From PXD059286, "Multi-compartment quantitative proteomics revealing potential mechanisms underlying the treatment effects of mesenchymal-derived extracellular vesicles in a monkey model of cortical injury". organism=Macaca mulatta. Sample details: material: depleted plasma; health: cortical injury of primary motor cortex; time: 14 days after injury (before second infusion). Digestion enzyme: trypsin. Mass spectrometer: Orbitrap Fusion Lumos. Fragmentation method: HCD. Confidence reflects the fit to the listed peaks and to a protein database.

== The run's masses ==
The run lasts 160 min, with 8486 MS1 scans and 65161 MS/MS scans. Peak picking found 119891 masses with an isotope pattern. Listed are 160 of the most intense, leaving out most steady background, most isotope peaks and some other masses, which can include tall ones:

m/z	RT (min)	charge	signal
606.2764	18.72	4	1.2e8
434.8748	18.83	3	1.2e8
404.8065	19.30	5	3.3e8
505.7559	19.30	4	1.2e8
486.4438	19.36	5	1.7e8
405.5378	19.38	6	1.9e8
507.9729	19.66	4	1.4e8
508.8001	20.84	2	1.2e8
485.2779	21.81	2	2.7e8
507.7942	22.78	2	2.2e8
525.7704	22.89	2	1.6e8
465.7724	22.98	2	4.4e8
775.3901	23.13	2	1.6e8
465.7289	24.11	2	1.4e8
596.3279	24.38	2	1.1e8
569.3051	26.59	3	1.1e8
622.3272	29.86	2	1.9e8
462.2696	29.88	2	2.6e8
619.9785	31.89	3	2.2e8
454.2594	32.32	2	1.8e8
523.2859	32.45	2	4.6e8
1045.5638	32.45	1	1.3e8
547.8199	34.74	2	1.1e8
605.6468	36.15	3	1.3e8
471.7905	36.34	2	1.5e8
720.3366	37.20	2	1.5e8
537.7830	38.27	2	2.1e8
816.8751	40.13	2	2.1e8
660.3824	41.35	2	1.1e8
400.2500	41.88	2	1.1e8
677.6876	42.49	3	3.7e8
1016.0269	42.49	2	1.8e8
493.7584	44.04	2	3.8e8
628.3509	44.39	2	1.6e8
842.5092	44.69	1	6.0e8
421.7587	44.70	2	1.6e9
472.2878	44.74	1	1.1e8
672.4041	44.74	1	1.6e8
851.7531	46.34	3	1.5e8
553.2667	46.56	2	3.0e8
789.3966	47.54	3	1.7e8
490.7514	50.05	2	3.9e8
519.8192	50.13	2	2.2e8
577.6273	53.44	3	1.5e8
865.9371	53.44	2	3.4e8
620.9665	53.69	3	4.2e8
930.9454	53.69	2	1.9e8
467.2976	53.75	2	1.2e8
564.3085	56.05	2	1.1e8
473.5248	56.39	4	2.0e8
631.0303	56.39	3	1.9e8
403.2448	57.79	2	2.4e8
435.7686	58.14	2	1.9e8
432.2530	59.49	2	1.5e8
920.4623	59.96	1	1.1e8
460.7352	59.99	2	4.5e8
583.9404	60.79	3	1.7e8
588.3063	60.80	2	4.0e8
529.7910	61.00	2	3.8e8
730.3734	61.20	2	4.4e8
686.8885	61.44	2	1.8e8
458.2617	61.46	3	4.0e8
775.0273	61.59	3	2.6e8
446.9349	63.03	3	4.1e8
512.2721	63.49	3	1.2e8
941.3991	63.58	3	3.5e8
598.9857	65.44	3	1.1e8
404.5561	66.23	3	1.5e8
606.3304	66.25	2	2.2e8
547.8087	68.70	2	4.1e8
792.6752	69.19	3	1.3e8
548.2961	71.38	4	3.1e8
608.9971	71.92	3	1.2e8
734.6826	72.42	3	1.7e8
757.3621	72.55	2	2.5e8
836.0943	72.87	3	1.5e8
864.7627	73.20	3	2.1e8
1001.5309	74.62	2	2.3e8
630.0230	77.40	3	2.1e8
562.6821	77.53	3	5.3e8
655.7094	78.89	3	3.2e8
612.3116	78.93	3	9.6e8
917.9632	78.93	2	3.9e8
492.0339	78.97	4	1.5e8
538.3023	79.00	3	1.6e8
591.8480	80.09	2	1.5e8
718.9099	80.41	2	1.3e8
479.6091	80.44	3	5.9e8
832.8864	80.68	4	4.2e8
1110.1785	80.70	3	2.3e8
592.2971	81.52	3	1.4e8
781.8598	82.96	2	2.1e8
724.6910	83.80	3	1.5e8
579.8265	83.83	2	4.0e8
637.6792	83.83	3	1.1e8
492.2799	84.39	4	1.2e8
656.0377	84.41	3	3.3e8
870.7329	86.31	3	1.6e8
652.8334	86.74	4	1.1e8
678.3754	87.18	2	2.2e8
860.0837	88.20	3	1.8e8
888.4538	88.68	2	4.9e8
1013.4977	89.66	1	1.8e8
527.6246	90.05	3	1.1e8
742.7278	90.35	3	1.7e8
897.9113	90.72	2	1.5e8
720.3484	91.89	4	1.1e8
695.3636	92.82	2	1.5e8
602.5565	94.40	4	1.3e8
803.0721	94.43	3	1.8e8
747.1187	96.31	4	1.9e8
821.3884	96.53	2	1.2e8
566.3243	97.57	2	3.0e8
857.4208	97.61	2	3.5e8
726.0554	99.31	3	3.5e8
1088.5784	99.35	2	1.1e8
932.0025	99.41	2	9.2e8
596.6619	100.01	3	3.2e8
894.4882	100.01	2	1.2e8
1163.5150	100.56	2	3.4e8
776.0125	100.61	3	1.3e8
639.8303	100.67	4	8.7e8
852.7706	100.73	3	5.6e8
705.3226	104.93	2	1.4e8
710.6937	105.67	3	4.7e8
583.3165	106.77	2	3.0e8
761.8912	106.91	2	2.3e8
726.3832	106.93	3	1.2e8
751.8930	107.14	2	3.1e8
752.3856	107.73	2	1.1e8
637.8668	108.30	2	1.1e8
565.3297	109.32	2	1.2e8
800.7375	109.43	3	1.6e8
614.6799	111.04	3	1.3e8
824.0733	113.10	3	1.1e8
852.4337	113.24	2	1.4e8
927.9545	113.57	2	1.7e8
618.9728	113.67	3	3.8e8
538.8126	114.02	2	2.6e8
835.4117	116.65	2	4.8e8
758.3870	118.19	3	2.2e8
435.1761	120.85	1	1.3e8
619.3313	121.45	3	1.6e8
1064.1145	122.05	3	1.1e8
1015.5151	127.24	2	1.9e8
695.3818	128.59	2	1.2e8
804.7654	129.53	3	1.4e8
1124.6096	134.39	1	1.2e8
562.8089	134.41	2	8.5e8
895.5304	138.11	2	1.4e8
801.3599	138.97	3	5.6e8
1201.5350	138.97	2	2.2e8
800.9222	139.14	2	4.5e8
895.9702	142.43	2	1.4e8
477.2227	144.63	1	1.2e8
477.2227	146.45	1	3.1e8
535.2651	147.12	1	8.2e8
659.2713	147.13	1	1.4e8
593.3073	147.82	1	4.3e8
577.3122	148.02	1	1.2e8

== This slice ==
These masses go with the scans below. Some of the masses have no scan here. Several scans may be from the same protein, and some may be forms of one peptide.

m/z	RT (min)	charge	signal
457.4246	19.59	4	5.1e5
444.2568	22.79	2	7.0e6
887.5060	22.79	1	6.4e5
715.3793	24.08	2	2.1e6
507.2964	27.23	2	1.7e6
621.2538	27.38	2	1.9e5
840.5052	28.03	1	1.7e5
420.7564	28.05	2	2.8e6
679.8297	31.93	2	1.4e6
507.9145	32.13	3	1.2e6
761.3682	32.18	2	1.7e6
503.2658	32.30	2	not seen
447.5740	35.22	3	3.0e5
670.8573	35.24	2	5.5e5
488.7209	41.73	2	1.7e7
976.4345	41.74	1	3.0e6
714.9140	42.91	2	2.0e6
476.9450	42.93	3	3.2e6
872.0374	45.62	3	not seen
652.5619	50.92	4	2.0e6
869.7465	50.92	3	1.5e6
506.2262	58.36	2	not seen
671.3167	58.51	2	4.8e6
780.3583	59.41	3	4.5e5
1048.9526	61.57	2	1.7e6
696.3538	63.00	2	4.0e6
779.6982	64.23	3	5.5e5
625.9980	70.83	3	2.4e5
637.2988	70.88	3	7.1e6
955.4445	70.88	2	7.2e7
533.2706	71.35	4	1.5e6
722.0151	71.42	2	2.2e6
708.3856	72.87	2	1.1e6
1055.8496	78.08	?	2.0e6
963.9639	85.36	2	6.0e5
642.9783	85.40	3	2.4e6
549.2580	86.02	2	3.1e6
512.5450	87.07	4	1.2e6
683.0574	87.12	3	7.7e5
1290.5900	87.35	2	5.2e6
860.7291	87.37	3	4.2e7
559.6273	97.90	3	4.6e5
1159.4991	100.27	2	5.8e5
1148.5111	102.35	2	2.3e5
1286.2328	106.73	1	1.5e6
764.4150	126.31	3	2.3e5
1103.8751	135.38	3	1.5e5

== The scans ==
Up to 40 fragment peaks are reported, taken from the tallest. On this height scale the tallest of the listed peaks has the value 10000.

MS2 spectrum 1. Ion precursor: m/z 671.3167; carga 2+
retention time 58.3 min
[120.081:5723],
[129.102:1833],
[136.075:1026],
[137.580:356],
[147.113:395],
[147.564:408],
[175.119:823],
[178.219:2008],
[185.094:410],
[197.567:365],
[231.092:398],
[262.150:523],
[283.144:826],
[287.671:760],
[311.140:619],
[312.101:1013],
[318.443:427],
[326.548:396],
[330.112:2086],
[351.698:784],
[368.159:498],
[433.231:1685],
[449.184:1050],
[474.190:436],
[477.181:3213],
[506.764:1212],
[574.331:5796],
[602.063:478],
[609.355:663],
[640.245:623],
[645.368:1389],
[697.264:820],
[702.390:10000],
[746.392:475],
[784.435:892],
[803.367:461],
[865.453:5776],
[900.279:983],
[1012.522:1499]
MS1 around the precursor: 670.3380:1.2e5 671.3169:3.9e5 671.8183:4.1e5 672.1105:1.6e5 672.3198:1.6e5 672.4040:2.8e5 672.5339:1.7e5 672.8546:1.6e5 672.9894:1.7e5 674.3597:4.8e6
Likeliest peptide: C(pyrocam)SVFYGAPSKSR, 0.70
Ion assignments:
y1 175.119
y2 262.150
y5 574.331
y6 645.368
y7 702.390
y7²⁺ 351.698
y8 865.453
y8²⁺ 433.231
y9 1012.522
y9²⁺ 506.764
b3 330.112
b4 477.181
b5 640.245
b6 697.264
b3-H2O 312.101
a4 449.184
internal PS 185.094
internal FY-CO 283.144
internal FY 311.140
internal FYG 368.159
immonium F 120.081
immonium Y 136.075

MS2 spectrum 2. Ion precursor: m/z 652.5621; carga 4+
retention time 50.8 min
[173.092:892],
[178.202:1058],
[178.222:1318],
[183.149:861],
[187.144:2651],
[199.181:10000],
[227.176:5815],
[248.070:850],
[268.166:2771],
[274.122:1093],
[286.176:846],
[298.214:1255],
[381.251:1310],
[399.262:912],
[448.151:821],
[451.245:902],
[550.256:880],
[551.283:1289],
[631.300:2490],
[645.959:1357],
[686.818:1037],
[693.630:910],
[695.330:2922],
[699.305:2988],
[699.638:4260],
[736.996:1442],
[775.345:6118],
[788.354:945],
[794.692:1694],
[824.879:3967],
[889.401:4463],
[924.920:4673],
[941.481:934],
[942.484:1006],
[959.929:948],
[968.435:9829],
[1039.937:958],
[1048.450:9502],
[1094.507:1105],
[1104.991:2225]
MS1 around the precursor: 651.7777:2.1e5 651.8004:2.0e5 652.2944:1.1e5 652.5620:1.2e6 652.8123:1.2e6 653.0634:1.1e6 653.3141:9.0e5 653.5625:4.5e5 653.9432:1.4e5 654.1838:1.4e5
Likeliest peptide: LLATLC(cam)SAEVC(cam)QC(cam)AEGKC(cam)PRQR, 0.99
Ion assignments:
y7²⁺ 451.245
y9²⁺ 551.283
y10²⁺ 631.300
y11²⁺ 695.330
y12²⁺ 775.345
y13²⁺ 824.879
y13³⁺ 550.256
y14²⁺ 889.401
y15²⁺ 924.920
y16²⁺ 968.435
y16³⁺ 645.959
y17²⁺ 1048.450
y17³⁺ 699.305
y18²⁺ 1104.991
y18³⁺ 736.996
b2 227.176
b3 298.214
b4 399.262
y11-NH3²⁺ 686.818
y16-NH3²⁺ 959.929
y17-NH3²⁺ 1039.937
b4-H2O 381.251
b9-H2O 941.481
a2 199.181
internal AT 173.092
internal C(cam)S 248.070
internal LAT-H2O 268.166
internal LC(cam) 274.122
internal LAT 286.176
internal C(cam)SAE 448.151
y17³⁺ iso1 699.638
b9-H2O iso1 942.484

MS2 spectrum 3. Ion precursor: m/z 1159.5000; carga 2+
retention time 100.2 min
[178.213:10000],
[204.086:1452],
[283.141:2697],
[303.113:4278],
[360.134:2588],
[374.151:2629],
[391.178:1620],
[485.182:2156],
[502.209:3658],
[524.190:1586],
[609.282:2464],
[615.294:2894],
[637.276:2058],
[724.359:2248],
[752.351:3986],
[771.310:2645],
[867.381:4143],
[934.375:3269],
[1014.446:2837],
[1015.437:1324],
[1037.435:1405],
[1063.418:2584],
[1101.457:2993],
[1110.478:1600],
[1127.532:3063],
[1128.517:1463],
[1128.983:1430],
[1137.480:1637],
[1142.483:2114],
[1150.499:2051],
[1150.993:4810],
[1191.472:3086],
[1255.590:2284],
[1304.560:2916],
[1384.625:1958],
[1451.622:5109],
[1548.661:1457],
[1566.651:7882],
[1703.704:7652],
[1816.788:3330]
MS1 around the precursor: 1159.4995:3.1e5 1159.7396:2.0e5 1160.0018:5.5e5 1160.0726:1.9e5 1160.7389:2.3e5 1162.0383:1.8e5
Likeliest peptide: not identified

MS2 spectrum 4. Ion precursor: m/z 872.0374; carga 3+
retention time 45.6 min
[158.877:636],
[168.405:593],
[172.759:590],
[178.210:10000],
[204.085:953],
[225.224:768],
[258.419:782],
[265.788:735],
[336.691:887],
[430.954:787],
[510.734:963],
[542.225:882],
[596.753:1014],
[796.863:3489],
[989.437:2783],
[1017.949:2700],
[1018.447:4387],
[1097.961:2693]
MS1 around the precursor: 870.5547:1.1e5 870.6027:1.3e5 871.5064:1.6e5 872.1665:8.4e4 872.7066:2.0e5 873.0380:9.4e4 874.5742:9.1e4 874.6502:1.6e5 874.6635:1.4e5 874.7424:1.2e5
Likeliest peptide: GSFQC(cam)GPC(cam)QPGFVGDQESGC(cam)QRR, 0.90
Ion assignments:
y8²⁺ 510.734
y10²⁺ 596.753
y14²⁺ 796.863
y17²⁺ 989.437
y18²⁺ 1017.949
y19²⁺ 1097.961
y18²⁺ iso1 1018.447

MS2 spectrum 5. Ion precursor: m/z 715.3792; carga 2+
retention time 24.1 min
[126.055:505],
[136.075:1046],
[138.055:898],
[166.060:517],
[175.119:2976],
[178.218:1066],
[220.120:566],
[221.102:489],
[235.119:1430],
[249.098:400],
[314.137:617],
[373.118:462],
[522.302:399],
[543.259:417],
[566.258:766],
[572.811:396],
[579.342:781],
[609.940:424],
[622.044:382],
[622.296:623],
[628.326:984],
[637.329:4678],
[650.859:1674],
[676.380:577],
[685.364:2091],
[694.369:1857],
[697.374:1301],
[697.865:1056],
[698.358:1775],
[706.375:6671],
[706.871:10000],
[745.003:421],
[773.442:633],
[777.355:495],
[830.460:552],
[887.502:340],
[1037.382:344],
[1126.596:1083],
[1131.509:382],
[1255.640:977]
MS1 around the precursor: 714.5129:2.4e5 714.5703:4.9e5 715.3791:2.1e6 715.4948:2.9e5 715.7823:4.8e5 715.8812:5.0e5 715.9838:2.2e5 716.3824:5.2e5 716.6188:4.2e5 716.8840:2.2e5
Likeliest peptide: EGAERGVSAIRER, 0.70
Ion assignments:
y1 175.119
y8 887.502
y9²⁺ 522.302
y12²⁺ 650.859
b5 543.259
b11 1126.596
b12 1255.640
b12²⁺ 628.326
prec-H2O²⁺ 706.375
prec-NH3²⁺ 706.871

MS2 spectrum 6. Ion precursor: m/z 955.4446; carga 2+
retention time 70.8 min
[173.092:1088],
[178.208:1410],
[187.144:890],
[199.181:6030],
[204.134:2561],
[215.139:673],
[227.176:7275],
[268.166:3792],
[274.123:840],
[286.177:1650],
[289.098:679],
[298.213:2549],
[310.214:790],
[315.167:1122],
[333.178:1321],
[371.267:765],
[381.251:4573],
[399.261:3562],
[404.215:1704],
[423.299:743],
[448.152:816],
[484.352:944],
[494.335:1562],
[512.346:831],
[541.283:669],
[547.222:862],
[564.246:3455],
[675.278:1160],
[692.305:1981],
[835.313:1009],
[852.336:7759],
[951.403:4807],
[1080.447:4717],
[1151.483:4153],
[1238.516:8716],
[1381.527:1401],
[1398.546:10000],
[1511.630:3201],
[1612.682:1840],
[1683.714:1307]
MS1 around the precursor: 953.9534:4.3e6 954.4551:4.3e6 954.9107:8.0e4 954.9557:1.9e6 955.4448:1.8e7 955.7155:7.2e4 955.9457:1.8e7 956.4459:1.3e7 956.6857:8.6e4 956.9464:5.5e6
Against scan 2, the neutral mass is about 697.34 Da lighter. The peaks in common include that scan's b2, b3 and b4.
Likeliest peptide: LLATLC(cam)SAEVC(cam)QC(cam)AEGK, 0.99
Ion assignments:
y2 204.134
y3 333.178
y4 404.215
y5 564.246
y6 692.305
y7 852.336
y8 951.403
y9 1080.447
y10 1151.483
y11 1238.516
y12 1398.546
y13 1511.630
y14 1612.682
y15 1683.714
b2 227.176
b3 298.213
b4 399.261
b5 512.346
y3-H2O 315.167
y5-NH3 547.222
y6-NH3 675.278
y7-NH3 835.313
y12-NH3 1381.527
b4-H2O 381.251
b5-H2O 494.335
a2 199.181
a4 371.267
a5 484.352
internal AT 173.092
internal TL-CO 187.144
internal TL 215.139
internal LAT-H2O 268.166
internal LC(cam) 274.123
internal LAT 286.177
internal C(cam)Q 289.098
internal C(cam)SAE 448.152

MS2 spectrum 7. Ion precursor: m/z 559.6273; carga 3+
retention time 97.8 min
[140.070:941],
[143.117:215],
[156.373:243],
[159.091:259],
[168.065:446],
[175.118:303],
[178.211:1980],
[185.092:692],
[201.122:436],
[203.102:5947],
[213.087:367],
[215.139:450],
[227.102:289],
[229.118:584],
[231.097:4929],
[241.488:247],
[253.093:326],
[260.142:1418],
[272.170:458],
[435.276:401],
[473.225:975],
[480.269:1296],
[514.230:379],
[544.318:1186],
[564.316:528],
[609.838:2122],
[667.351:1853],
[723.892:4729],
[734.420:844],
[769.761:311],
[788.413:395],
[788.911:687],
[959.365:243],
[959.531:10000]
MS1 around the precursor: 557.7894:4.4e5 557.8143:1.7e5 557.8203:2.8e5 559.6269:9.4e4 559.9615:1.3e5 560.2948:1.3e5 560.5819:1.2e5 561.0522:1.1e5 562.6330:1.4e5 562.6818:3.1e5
Likeliest peptide: TELDMKPQGLELFR, 0.99
Ion assignments:
y1 175.118
y3 435.276
y4 564.316
y6 734.420
y8 959.531
y8²⁺ 480.269
y9²⁺ 544.318
y10²⁺ 609.838
y11²⁺ 667.351
y12²⁺ 723.892
y13²⁺ 788.413
b2 231.097
b2-H2O 213.087
a2 203.102
internal LD-CO 201.122
internal LD 229.118
internal MK 260.142
y13²⁺ iso1 788.911

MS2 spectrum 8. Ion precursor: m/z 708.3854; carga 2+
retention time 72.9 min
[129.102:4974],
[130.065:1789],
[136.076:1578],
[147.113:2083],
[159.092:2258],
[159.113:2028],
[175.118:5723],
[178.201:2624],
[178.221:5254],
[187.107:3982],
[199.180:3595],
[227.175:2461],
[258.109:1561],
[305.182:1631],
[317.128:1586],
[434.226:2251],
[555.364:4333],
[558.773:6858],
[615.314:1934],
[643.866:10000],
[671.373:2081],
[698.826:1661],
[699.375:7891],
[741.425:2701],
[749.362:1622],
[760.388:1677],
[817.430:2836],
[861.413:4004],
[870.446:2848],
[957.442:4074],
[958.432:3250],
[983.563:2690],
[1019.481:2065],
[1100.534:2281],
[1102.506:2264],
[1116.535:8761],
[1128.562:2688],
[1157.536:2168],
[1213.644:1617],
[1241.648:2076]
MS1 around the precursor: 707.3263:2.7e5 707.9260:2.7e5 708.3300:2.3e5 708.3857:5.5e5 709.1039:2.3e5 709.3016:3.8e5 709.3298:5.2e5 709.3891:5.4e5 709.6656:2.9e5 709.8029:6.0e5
Likeliest peptide: EFRLEGEPVALR, 0.99
Ion assignments:
y1 175.118
y5 555.364
y7 741.425
y9 983.563
y11²⁺ 643.866
b7 861.413
b10 1128.562
b11 1241.648
prec-H2O²⁺ 699.375

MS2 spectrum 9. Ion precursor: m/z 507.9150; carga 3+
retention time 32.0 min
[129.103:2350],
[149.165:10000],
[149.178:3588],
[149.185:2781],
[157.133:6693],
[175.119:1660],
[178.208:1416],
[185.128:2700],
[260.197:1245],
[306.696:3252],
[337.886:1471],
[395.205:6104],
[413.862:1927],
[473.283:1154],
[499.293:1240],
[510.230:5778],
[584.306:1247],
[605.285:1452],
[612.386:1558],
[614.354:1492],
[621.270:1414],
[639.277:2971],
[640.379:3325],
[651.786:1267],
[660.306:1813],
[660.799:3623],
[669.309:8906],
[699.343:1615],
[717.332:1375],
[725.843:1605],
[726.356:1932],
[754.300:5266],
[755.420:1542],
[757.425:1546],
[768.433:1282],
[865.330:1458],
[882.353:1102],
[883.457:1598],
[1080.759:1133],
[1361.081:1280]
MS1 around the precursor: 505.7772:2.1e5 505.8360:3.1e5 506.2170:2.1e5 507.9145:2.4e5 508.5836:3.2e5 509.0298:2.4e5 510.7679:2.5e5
Likeliest peptide: ALERGLQDEDGYR, 0.99
Ion assignments:
y1 175.119
y3 395.205
y4 510.230
y5 639.277
y6 754.300
y7 882.353
y11²⁺ 669.309
y12²⁺ 725.843
b2 185.128
b6 640.379
b7 768.433
b8 883.457
y5-H2O 621.270
y7-NH3 865.330
y11-H2O²⁺ 660.306
y11-NH3²⁺ 660.799
y12-NH3²⁺ 717.332
a2 157.133
a6 612.386

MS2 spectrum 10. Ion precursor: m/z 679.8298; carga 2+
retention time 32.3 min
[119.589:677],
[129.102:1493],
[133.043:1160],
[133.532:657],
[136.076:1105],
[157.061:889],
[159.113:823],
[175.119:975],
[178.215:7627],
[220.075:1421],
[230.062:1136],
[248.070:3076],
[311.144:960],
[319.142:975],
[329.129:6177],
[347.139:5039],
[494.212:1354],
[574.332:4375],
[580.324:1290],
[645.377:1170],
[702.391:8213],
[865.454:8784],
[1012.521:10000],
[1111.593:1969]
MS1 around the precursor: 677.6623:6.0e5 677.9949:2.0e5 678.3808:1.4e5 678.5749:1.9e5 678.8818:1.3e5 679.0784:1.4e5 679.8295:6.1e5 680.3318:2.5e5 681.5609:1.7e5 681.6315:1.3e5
Likeliest peptide: C(cam)SVFYGAPSKSR, 0.99
Ion assignments:
y1 175.119
y5 574.332
y7 702.391
y8 865.454
y9 1012.521
y10 1111.593
b2 248.070
b3 347.139
b4 494.212
b2-H2O 230.062
b3-H2O 329.129
a1 133.043
a2 220.075
a3 319.142
immonium Y 136.076

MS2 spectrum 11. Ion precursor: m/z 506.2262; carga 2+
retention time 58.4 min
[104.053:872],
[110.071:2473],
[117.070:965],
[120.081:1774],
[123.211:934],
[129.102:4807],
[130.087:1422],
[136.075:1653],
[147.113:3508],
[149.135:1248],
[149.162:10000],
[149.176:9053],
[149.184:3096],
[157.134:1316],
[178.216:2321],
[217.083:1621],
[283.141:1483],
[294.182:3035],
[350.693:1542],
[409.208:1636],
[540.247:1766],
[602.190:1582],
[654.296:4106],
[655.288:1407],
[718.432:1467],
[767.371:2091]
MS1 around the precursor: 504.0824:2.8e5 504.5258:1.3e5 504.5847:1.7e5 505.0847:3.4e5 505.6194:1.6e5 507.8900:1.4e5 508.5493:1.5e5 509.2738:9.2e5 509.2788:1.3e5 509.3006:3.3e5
Likeliest peptide: EDLNMDFK, 0.99
Ion assignments:
y1 147.113
y2 294.182
y3 409.208
y4 540.247
y5 654.296
y6 767.371
y1-H2O 129.102
y1-NH3 130.087
a2 217.083
immonium M 104.053
immonium F 120.081

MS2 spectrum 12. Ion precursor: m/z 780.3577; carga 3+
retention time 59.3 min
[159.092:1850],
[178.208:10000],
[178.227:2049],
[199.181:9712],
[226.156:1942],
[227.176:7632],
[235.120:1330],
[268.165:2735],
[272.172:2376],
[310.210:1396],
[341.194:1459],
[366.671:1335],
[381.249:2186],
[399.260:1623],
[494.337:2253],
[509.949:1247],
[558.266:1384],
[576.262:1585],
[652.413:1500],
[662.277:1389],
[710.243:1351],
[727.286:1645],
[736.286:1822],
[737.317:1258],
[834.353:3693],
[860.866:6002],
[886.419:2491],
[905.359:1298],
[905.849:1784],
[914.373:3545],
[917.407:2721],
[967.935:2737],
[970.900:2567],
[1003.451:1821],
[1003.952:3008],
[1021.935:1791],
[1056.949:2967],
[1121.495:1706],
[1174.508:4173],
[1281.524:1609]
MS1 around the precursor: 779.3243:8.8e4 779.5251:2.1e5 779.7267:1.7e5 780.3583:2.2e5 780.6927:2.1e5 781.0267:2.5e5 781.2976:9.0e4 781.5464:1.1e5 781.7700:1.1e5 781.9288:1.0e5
Likeliest peptide: unidentified

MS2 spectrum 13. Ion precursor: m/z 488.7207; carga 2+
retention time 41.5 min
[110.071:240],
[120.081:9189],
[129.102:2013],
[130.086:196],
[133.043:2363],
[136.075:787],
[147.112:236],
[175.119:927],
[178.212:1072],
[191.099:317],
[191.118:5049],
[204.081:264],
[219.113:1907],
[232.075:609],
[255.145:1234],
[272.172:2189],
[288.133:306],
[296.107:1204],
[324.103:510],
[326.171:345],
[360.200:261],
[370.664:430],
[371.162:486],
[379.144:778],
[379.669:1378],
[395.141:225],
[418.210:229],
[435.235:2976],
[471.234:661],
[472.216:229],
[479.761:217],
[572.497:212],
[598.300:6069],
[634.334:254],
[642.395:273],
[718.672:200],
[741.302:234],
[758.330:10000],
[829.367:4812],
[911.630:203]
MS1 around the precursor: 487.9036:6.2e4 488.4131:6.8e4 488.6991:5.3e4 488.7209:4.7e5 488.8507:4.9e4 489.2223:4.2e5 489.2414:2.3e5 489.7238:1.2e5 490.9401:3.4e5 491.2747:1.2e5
Likeliest peptide: FAC(cam)YYPR, 0.99
Ion assignments:
y1 175.119
y2 272.172
y3 435.235
y4 598.300
y5 758.330
y5²⁺ 379.669
y6 829.367
b2 219.113
b3 379.144
y2-NH3 255.145
y3-NH3 418.210
y5-NH3 741.302
a2 191.118
internal AC(cam)-CO 204.081
internal AC(cam) 232.075
internal C(cam)Y-CO 296.107
internal C(cam)Y 324.103
internal AC(cam)Y 395.141
immonium F 120.081
immonium C(cam) 133.043
immonium Y 136.075

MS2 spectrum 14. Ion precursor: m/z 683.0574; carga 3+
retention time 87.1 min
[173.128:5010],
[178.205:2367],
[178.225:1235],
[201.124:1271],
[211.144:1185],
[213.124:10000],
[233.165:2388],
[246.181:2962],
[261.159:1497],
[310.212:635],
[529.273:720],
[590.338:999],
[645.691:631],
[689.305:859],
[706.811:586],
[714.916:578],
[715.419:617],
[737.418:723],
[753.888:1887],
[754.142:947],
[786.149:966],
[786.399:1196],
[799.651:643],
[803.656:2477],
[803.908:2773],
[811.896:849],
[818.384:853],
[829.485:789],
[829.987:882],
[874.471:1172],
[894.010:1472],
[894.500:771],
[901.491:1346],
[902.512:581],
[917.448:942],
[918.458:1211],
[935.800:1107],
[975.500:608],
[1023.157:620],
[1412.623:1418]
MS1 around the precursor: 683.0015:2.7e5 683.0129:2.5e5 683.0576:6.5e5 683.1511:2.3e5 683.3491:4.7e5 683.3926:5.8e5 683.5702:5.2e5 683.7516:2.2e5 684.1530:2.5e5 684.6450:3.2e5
Likeliest peptide: LFETKITQVLHFTKDVK, 0.90
Ion assignments:
y2 246.181
y6 737.418
y7 874.471
y12²⁺ 714.916
y14²⁺ 829.485
y15²⁺ 894.010
b2 261.159
b15²⁺ 901.491
a2 233.165
y12²⁺ iso1 715.419
y14²⁺ iso1 829.987

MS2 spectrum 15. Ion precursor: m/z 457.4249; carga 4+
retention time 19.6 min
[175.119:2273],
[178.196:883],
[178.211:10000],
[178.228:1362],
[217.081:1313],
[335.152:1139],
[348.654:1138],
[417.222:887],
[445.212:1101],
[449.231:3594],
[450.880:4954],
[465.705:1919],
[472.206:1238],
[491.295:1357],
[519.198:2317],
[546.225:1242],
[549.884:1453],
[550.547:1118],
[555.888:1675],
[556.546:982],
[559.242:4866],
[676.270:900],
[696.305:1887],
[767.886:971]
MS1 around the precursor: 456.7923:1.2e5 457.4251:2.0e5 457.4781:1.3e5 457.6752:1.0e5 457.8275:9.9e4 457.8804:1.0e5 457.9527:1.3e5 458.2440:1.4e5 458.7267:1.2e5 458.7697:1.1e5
Likeliest peptide: C(cam)SRDC(cam)GC(cam)SFHSHC(cam)R at M+1, 0.99
Ion assignments:
y1 175.119
y2 335.152
y3 472.206
y4 559.242
y5 696.305
y5²⁺ 348.654
y7²⁺ 465.705
y13³⁺ 555.888
b4 519.198

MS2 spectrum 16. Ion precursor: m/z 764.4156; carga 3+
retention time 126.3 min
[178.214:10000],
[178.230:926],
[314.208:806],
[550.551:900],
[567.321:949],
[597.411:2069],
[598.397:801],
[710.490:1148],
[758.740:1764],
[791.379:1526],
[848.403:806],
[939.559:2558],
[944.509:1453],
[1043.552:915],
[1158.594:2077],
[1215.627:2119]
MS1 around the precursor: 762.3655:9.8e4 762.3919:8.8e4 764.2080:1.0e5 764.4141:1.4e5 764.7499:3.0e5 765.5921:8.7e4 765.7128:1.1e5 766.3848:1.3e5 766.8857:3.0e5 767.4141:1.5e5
Likeliest peptide: ALMRDFPLVDGHNDLPLVLR, 0.90
Ion assignments:
y5 597.411
y6 710.490
y8 939.559
y10²⁺ 567.321
b8 944.509
b9 1043.552
b10 1158.594
b11 1215.627
b14²⁺ 791.379
prec-NH3³⁺ 758.740

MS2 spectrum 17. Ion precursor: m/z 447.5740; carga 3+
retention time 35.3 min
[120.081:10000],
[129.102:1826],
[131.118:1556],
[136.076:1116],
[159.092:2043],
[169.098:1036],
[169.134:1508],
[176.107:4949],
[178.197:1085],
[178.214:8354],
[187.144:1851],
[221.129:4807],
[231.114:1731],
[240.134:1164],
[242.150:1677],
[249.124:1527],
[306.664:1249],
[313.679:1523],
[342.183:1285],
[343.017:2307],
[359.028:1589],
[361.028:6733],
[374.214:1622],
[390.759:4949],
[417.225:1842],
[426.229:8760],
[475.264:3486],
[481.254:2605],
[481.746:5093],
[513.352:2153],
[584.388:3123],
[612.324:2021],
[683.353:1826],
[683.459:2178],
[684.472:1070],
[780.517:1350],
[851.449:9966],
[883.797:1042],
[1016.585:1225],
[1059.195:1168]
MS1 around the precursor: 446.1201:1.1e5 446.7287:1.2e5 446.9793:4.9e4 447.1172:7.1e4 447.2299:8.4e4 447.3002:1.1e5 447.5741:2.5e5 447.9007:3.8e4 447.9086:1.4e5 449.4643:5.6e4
Likeliest peptide: FTLQPAAHTGAAR, 0.99
Ion assignments:
y4 374.214
y5 475.264
y6 612.324
y6²⁺ 306.664
y7 683.353
y7²⁺ 342.183
y9 851.449
y9²⁺ 426.229
b2 249.124
y9-H2O²⁺ 417.225
y10-H2O²⁺ 481.254
y10-NH3²⁺ 481.746
b2-H2O 231.114
a2 221.129
internal PA 169.098
internal PAA 240.134
internal LQ 242.150
immonium F 120.081

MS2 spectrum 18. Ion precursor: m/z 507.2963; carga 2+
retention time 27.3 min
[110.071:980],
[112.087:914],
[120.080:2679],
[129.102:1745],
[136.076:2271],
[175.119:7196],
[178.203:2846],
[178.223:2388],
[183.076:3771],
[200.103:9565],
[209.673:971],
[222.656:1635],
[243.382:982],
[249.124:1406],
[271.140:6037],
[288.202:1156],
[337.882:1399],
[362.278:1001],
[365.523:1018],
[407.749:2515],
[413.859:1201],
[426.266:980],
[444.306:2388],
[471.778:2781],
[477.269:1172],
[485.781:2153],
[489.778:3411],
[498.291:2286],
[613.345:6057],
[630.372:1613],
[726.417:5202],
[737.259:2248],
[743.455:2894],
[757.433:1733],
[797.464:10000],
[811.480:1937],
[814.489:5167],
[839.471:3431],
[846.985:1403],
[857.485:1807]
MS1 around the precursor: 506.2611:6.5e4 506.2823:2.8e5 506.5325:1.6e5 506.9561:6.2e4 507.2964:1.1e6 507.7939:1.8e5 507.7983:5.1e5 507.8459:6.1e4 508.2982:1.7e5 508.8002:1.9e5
Likeliest peptide: AQALGERLR, 0.99
Ion assignments:
y1 175.119
y2 288.202
y3 444.306
y5 630.372
y6 743.455
y7 814.489
y7²⁺ 407.749
y8²⁺ 471.778
b2 200.103
b3 271.140
b8 839.471
y5-NH3 613.345
y6-NH3 726.417
y7-NH3 797.464
b2-NH3 183.076
a8 811.480
prec-H2O²⁺ 498.291
immonium R-NH3 112.087

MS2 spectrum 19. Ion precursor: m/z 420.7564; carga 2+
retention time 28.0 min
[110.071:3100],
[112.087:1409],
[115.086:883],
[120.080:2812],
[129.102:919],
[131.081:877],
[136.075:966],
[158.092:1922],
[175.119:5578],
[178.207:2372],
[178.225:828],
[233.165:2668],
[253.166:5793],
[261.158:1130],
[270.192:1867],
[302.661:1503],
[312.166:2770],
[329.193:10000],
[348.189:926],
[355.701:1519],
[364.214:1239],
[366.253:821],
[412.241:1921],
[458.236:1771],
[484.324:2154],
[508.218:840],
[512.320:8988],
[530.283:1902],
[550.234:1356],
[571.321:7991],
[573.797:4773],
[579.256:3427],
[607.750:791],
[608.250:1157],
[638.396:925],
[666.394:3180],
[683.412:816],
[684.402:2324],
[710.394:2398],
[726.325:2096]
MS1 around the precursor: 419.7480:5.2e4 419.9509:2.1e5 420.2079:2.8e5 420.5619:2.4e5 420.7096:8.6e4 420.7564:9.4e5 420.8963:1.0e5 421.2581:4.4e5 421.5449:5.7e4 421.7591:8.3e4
Likeliest peptide: LRLEPGR, 0.95
Ion assignments:
y1 175.119
y3 329.193
y4 458.236
y5 571.321
y6²⁺ 364.214
b2 270.192
b4 512.320
b6 666.394
y1-NH3 158.092
y3-NH3 312.166
y6-NH3 710.394
y6-NH3²⁺ 355.701
b2-NH3 253.166
b3-NH3 366.253
a4 484.324
a6 638.396
prec-NH3²⁺ 412.241
immonium R-NH3 112.087

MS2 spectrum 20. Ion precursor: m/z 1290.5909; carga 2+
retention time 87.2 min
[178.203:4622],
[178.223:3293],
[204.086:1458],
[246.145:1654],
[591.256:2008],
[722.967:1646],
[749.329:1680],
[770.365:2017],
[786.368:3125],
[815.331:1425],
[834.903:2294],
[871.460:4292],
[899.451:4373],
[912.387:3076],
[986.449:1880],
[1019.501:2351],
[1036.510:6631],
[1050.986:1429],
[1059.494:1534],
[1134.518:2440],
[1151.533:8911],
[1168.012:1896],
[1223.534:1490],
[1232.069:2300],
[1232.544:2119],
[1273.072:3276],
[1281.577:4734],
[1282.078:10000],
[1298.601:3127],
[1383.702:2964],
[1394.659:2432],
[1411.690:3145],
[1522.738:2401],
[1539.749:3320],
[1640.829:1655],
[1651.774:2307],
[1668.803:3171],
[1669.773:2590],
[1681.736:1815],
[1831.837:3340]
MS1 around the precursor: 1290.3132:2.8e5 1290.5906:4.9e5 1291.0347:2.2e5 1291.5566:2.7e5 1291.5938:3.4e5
Likeliest peptide: QRAAC(cam)AQLHDFLQEYGTQGC(cam)QV, 0.99
Ion assignments:
y2 246.145
y5 591.256
y7 749.329
y8 912.387
y14 1681.736
b7 786.368
b8 899.451
b9 1036.510
b10 1151.533
b11 1298.601
b12 1411.690
b13 1539.749
b13²⁺ 770.365
b14 1668.803
b14²⁺ 834.903
b15 1831.837
b18²⁺ 1059.494
b20²⁺ 1168.012
b21²⁺ 1232.069
b9-NH3 1019.501
b10-NH3 1134.518
b12-NH3 1394.659
b13-NH3 1522.738
b14-NH3 1651.774
b17-H2O²⁺ 986.449
b18-NH3²⁺ 1050.986
b21-NH3²⁺ 1223.534
a8 871.460
a12 1383.702
prec-H2O²⁺ 1281.577
prec-NH3²⁺ 1282.078

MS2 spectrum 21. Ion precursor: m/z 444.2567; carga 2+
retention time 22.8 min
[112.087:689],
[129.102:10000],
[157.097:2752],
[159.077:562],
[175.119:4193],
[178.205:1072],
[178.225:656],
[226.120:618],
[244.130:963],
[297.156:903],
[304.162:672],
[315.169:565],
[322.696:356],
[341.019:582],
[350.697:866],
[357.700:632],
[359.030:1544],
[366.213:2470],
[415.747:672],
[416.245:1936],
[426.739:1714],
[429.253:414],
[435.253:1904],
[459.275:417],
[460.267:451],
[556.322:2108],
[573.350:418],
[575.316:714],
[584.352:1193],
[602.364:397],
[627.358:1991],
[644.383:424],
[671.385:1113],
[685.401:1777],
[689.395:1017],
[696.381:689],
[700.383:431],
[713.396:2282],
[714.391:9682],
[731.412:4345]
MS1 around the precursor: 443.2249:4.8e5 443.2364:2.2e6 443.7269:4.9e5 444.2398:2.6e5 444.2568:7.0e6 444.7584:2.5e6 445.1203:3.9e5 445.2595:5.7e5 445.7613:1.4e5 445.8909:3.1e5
Likeliest peptide: GVSAIRER, 0.99
Ion assignments:
y1 175.119
y2 304.162
y3 460.267
y4 573.350
y5 644.383
y5²⁺ 322.696
y6 731.412
y6²⁺ 366.213
y7²⁺ 415.747
b2 157.097
b3 244.130
b4 315.169
b6 584.352
b7 713.396
y4-NH3 556.322
y5-NH3 627.358
y6-NH3 714.391
y6-NH3²⁺ 357.700
b3-H2O 226.120
b4-H2O 297.156
a2 129.102
a7 685.401
prec-H2O²⁺ 435.253
internal SA 159.077
immonium R-NH3 112.087

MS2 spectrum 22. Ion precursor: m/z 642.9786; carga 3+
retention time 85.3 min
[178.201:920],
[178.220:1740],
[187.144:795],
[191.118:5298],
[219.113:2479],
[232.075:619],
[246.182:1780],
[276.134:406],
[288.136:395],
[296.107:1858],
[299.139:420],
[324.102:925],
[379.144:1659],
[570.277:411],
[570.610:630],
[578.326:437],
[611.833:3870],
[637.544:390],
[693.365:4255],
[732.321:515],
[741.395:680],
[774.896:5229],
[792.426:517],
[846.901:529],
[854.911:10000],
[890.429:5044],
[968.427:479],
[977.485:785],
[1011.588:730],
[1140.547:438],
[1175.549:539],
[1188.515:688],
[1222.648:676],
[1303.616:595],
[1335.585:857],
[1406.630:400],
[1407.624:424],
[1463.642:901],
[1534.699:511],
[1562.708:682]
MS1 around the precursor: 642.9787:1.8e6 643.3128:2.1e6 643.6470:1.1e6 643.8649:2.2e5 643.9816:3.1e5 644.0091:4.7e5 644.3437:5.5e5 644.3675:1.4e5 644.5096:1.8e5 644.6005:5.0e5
Against scan 13, the neutral mass is about 950.49 Da heavier. The peaks in common include scan 13's b2 and b3. Shifted by that mass, divided by the ion's charge: scan 13's y2 to 1222.648 (y10 here), y5²⁺ to 854.911 (y13²⁺ here).
Likeliest peptide: FAC(cam)YYPRVEYGFQVK, 0.99
Ion assignments:
y2 246.182
y5 578.326
y6 741.395
y10 1222.648
y10²⁺ 611.833
y11²⁺ 693.365
y12²⁺ 774.896
y13²⁺ 854.911
y13³⁺ 570.277
y14²⁺ 890.429
b2 219.113
b3 379.144
b11 1406.630
a2 191.118
internal AC(cam) 232.075
internal FQ 276.134
internal C(cam)Y-CO 296.107
internal C(cam)Y 324.102
y13³⁺ iso1 570.610
b11 iso1 1407.624

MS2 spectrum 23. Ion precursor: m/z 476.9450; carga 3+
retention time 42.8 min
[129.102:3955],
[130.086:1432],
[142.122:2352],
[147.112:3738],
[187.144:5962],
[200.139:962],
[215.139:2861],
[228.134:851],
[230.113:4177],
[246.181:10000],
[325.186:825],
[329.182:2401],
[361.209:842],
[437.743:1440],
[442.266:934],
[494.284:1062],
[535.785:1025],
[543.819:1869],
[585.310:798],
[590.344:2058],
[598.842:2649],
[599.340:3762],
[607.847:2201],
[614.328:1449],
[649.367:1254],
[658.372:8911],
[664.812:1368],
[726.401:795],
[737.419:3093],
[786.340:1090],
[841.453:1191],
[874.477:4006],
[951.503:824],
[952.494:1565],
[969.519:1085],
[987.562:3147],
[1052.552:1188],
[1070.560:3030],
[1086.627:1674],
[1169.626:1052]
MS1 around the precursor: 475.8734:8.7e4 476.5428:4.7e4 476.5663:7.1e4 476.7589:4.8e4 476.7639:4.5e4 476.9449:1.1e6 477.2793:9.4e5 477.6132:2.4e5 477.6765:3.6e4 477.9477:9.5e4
Relative to scan 14, this peptide measures about 618.34 Da lighter. Recurring here: scan 14's y2, y6 and y7.
Likeliest peptide: ITQVLHFTKDVK, 0.99
Ion assignments:
y1 147.112
y2 246.181
y3 361.209
y6 737.419
y7 874.477
y7²⁺ 437.743
y8 987.562
y8²⁺ 494.284
y9 1086.627
y9²⁺ 543.819
y10²⁺ 607.847
y11²⁺ 658.372
b2 215.139
b4 442.266
y1-H2O 129.102
y1-NH3 130.086
y10-H2O²⁺ 598.842
y10-NH3²⁺ 599.340
y11-H2O²⁺ 649.367
b3-H2O 325.186
a2 187.144
internal QV-CO 200.139
internal QV 228.134
internal TQ 230.113
internal TQV 329.182

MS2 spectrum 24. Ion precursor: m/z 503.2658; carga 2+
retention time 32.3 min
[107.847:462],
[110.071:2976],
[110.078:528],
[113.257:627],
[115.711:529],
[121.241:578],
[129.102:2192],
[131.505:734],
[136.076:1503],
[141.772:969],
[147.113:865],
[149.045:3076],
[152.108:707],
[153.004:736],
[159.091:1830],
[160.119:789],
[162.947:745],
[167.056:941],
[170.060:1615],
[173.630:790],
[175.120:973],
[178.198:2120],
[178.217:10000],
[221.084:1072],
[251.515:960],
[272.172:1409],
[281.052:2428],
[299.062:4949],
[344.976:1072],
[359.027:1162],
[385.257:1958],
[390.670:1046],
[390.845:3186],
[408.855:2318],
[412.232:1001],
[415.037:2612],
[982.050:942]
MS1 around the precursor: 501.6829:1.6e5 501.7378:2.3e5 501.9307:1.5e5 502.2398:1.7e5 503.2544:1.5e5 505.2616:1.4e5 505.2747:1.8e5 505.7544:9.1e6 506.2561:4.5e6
Likeliest peptide: unknown

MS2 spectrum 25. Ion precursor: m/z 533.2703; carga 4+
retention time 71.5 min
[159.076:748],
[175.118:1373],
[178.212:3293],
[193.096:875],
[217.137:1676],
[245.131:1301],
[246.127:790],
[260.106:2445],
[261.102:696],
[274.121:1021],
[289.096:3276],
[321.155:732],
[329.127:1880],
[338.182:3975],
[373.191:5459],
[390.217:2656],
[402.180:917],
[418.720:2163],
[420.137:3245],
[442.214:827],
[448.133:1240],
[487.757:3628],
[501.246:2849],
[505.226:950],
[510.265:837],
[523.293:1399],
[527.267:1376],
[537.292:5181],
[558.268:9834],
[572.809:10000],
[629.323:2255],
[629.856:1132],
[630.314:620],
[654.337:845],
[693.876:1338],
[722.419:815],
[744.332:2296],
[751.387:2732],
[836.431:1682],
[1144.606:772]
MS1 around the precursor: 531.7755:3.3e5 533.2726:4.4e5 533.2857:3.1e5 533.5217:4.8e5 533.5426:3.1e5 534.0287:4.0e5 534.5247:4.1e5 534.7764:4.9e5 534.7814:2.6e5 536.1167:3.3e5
Likeliest peptide: GTTHLLVHDVALEDAGYYR, 0.99
Ion assignments:
y1 175.118
y2 338.182
y3 501.246
y4 558.268
y6 744.332
b2 159.076
b5 510.265
b7 722.419
b9²⁺ 487.757
b10²⁺ 537.292
b11 1144.606
b11²⁺ 572.809
b13²⁺ 693.876
b14²⁺ 751.387
y2-NH3 321.155

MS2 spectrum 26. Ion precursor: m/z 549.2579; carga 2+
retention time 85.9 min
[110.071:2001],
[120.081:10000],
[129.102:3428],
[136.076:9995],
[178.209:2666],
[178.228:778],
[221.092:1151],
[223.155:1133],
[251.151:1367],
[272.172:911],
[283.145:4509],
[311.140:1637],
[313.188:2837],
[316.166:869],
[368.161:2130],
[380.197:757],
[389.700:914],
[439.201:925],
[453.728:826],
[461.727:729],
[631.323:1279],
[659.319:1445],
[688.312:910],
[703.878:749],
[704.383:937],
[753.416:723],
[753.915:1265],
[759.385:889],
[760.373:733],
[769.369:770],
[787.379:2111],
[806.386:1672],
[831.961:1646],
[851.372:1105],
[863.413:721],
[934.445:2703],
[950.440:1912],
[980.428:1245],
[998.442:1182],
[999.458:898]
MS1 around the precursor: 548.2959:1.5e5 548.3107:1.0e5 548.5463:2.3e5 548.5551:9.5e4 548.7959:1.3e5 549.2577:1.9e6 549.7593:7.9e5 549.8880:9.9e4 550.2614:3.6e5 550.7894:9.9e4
Likeliest peptide: unassigned

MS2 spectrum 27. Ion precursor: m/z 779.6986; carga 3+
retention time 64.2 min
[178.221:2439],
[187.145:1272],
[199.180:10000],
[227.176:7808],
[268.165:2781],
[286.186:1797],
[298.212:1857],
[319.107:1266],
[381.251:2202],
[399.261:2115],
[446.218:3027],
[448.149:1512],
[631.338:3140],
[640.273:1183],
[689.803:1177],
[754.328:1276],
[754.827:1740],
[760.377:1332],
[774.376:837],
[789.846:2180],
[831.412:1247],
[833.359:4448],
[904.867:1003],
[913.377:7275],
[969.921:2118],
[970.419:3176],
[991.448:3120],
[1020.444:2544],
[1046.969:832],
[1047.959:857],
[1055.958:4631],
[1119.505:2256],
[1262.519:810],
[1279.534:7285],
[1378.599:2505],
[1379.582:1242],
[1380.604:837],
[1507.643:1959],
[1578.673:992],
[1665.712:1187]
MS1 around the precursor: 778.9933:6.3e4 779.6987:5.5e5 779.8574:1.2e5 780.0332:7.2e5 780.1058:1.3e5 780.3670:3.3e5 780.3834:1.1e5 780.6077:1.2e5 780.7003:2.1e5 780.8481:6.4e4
Against scan 2, this peptide measures about 270.15 Da lighter. The peaks in common include that scan's b2, b3 and b4. Moved by the same mass, divided by the ion's charge: that scan's y12²⁺ to 640.273 (y10²⁺ here), y13²⁺ to 689.803 (y11²⁺ here), y14²⁺ to 754.328 (y12²⁺ here), y15²⁺ to 789.846 (y13²⁺ here), y16²⁺ to 833.359 (y14²⁺ here).
Likeliest peptide: LLATLC(cam)SAEVC(cam)QC(cam)AEGKC(cam)PR(me), 0.85
Ion assignments:
y2 286.186
y3 446.218
y5 631.338
y6 760.377
y7 831.412
y8 991.448
y9 1119.505
y10 1279.534
y10²⁺ 640.273
y11 1378.599
y11²⁺ 689.803
y12 1507.643
y12²⁺ 754.328
y13 1578.673
y13²⁺ 789.846
y14 1665.712
y14²⁺ 833.359
y15²⁺ 913.377
y16²⁺ 969.921
y17²⁺ 1020.444
y18²⁺ 1055.958
b2 227.176
b3 298.212
b4 399.261
y10-NH3 1262.519
y15-NH3²⁺ 904.867
y18-H2O²⁺ 1046.969
b4-H2O 381.251
a2 199.180
internal C(cam)SA 319.107
internal C(cam)SAE 448.149
y12²⁺ iso1 754.827
y16²⁺ iso1 970.419

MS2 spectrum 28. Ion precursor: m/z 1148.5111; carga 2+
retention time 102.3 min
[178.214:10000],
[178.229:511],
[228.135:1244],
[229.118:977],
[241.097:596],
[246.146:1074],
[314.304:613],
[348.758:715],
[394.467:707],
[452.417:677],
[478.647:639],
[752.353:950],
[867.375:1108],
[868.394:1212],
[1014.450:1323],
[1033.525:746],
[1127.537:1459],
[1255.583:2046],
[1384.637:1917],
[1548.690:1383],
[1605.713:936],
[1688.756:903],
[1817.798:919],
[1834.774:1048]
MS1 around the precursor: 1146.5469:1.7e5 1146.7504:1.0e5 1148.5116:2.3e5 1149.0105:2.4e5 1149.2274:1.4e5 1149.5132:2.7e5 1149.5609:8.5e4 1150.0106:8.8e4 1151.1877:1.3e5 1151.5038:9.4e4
Compared with scan 20, the neutral mass is about 284.16 Da lighter. Shared peaks include that scan's y2. Moved by the same mass: that scan's b9 to 752.353 (b7 here), b10 to 867.375 (b8 here), b11 to 1014.450 (b9 here), b12 to 1127.537 (b10 here), b13 to 1255.583 (b11 here).
Likeliest peptide: AAC(cam)AQLHDFLQEYGTQGC(cam)QV, 0.90
Ion assignments:
y2 246.146
b7 752.353
b8 867.375
b9 1014.450
b10 1127.537
b11 1255.583
b12 1384.637
y2-H2O 228.135
y2-NH3 229.118
b15-NH3 1688.756

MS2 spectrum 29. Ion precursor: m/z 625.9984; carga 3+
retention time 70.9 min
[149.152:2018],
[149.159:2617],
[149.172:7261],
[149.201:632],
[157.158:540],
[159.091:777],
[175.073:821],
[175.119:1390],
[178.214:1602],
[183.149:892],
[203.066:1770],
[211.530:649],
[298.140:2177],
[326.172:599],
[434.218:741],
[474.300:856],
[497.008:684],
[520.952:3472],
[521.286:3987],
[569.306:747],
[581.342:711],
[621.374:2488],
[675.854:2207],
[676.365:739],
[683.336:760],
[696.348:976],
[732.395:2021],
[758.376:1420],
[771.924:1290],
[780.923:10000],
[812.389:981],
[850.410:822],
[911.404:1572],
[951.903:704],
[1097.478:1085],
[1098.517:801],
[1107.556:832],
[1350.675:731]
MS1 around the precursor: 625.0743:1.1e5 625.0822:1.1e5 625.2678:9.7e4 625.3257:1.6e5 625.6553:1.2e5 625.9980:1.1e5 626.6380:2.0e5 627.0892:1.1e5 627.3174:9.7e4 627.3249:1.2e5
Likeliest peptide: DSLPLDKDNEKFLSVR, 0.99
Ion assignments:
y1 175.119
y4 474.300
y5 621.374
y11²⁺ 675.854
y12²⁺ 732.395
y13²⁺ 780.923
y13³⁺ 520.952
b2 203.066
y13-H2O²⁺ 771.924
b3-H2O 298.140
a2 175.073
internal PLD 326.172
internal PLDKDN 683.336
y13³⁺ iso1 521.286

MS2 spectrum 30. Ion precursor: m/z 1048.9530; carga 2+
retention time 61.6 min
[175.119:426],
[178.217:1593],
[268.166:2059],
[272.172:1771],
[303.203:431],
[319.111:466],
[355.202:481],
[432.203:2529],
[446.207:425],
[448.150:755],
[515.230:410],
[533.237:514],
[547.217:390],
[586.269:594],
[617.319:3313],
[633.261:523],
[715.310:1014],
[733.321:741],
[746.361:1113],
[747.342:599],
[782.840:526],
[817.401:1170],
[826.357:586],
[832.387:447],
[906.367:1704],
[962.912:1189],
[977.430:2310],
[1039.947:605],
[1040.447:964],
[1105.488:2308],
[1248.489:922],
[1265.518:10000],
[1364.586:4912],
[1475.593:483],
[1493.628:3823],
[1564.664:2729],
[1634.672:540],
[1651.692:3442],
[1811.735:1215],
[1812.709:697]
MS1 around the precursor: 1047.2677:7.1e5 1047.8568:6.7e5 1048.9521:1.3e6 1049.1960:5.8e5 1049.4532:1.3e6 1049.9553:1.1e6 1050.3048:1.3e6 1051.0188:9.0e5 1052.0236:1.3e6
Likeliest peptide: ATLC(cam)SAEVC(cam)QC(cam)AEGKC(cam)PR, 0.99
Ion assignments:
y1 175.119
y2 272.172
y3 432.203
y5 617.319
y6 746.361
y7 817.401
y8 977.430
y9 1105.488
y10 1265.518
y10²⁺ 633.261
y11 1364.586
y12 1493.628
y13 1564.664
y13²⁺ 782.840
y14 1651.692
y14²⁺ 826.357
y15 1811.735
y15²⁺ 906.367
y16²⁺ 962.912
b4 446.207
b5 533.237
b7 733.321
b8 832.387
y10-NH3 1248.489
y14-NH3 1634.672
b3-H2O 268.166
b5-H2O 515.230
b6-H2O 586.269
b7-H2O 715.310
prec-H2O²⁺ 1039.947
prec-NH3²⁺ 1040.447
internal C(cam)SAE 448.150

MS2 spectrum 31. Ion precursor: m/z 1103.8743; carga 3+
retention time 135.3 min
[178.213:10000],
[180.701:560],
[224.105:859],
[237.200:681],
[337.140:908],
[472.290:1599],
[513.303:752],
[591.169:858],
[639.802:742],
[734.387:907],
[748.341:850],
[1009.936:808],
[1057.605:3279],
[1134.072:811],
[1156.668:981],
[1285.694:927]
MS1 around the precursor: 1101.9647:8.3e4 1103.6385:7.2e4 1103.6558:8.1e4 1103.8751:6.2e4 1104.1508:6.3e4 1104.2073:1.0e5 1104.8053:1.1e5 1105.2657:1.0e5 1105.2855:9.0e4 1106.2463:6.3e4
Likeliest peptide: VTEGPRQEYSENNENYIEVPLIFDPVTR at M+1, 0.60
Ion assignments:
y4 472.290
y6 734.387
y9 1057.605
y10 1156.668
y11 1285.694

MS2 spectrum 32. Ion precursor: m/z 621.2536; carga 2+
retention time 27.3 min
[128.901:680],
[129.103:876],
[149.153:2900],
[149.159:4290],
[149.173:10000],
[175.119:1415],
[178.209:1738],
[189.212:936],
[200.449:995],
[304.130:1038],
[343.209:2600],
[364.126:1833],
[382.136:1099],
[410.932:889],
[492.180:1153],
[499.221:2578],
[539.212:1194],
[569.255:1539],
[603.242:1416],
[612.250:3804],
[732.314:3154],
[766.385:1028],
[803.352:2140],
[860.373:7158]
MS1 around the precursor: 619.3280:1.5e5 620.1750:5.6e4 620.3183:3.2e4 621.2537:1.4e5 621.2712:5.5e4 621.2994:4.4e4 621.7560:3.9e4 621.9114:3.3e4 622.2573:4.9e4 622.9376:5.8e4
Likeliest peptide: EDHGAYFSC(cam)R, 0.99
Ion assignments:
y1 175.119
y4 569.255
y5 732.314
y6 803.352
y7 860.373
y8²⁺ 499.221
b3 382.136
b3-H2O 364.126
b5-H2O 492.180
prec-H2O²⁺ 612.250

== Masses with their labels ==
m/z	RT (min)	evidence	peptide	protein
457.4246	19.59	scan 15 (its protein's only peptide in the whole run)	C(cam)SRDC(cam)GC(cam)SFHSHC(cam)R at M+1	MEGF8 (rests on one peptide)
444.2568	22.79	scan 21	GVSAIRER	APOE
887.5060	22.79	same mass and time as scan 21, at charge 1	GVSAIRER	APOE
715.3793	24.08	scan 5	EGAERGVSAIRER (uncertain)	APOE, if the peptide is right
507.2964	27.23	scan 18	AQALGERLR	APOE
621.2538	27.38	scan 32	EDHGAYFSC(cam)R	ICAM3
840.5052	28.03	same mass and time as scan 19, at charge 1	LRLEPGR	C4B
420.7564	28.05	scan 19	LRLEPGR	C4B
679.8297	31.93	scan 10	C(cam)SVFYGAPSKSR	C4B
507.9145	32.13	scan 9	ALERGLQDEDGYR	C4B
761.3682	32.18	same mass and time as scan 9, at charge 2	ALERGLQDEDGYR	C4B
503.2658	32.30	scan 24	no label	-
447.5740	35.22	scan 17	FTLQPAAHTGAAR	Interleukin-1 receptor type 2 (A0A8J8XTE9)
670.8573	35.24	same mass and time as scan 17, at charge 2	FTLQPAAHTGAAR	Interleukin-1 receptor type 2 (A0A8J8XTE9)
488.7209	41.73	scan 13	FAC(cam)YYPR	C4B
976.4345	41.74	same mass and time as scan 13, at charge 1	FAC(cam)YYPR	C4B
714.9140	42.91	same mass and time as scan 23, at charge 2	ITQVLHFTKDVK	C4B
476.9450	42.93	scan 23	ITQVLHFTKDVK	C4B
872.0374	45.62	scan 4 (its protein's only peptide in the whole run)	GSFQC(cam)GPC(cam)QPGFVGDQESGC(cam)QRR	COMP (rests on one peptide)
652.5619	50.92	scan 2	LLATLC(cam)SAEVC(cam)QC(cam)AEGKC(cam)PRQR	C4B
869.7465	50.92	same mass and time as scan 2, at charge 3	LLATLC(cam)SAEVC(cam)QC(cam)AEGKC(cam)PRQR	C4B
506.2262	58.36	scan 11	EDLNMDFK	Interleukin-1 receptor type 2 (A0A8J8XTE9)
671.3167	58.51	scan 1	C(pyrocam)SVFYGAPSKSR (uncertain)	C4B, if the peptide is right
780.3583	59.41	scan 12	no label	-
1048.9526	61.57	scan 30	ATLC(cam)SAEVC(cam)QC(cam)AEGKC(cam)PR	C4B
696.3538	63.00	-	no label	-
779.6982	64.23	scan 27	LLATLC(cam)SAEVC(cam)QC(cam)AEGKC(cam)PR(me)	C4B
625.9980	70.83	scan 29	DSLPLDKDNEKFLSVR	Interleukin-1 receptor type 2 (A0A8J8XTE9)
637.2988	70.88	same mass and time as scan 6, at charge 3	LLATLC(cam)SAEVC(cam)QC(cam)AEGK	C4B
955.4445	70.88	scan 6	LLATLC(cam)SAEVC(cam)QC(cam)AEGK	C4B
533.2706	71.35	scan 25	GTTHLLVHDVALEDAGYYR	Interleukin-1 receptor type 2 (A0A8J8XTE9)
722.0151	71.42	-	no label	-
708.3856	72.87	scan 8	EFRLEGEPVALR	Interleukin-1 receptor type 2 (A0A8J8XTE9)
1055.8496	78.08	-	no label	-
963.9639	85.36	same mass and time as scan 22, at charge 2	FAC(cam)YYPRVEYGFQVK	C4B
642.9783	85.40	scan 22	FAC(cam)YYPRVEYGFQVK	C4B
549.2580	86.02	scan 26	no label	-
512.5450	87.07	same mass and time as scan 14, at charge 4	LFETKITQVLHFTKDVK	C4B
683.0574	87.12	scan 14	LFETKITQVLHFTKDVK	C4B
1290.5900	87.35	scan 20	QRAAC(cam)AQLHDFLQEYGTQGC(cam)QV	C4B
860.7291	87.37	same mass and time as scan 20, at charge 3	QRAAC(cam)AQLHDFLQEYGTQGC(cam)QV	C4B
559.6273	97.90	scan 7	TELDMKPQGLELFR	ICAM3
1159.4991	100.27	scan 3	no label	-
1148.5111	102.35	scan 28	AAC(cam)AQLHDFLQEYGTQGC(cam)QV	C4B
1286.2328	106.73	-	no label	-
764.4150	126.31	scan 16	ALMRDFPLVDGHNDLPLVLR	Dipeptidase (A0A8J8XBJ6)
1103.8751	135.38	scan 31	VTEGPRQEYSENNENYIEVPLIFDPVTR at M+1 (uncertain)	Interleukin-1 receptor type 2 (A0A8J8XTE9), if the peptide is right

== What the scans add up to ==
- Scans 2, 6, 9, 10, 13, 14, 19, 20, 22, 23, 27, 28 and 30: 13 peptides of Complement C4-B preproprotein (C4B, H9YW54). These scans cover residues 1566-1599, 1601-1613, 1616-1630, 1642-1658, 1675-1681 and 1723-1744 of its 1744 residues. Scan 1 may belong here too.
- Scans 7 and 32: 2 peptides of Intercellular adhesion molecule 3 (ICAM3, H9Z2L1). These scans cover residues 182-205 of its 541 residues.
- Scans 8, 11, 17, 25 and 29: 5 peptides of Interleukin-1 receptor type 2 (EGK_05626, A0A8J8XTE9). These scans cover residues 14-26, 38-49, 172-206 and 318-325 of its 398 residues. Scan 31 may belong here too.
- Scans 18 and 21: 2 peptides of Apolipoprotein E (APOE, I2CYL7). These scans cover residues 191-198 and 225-233 of its 317 residues. Scan 5 may belong here too.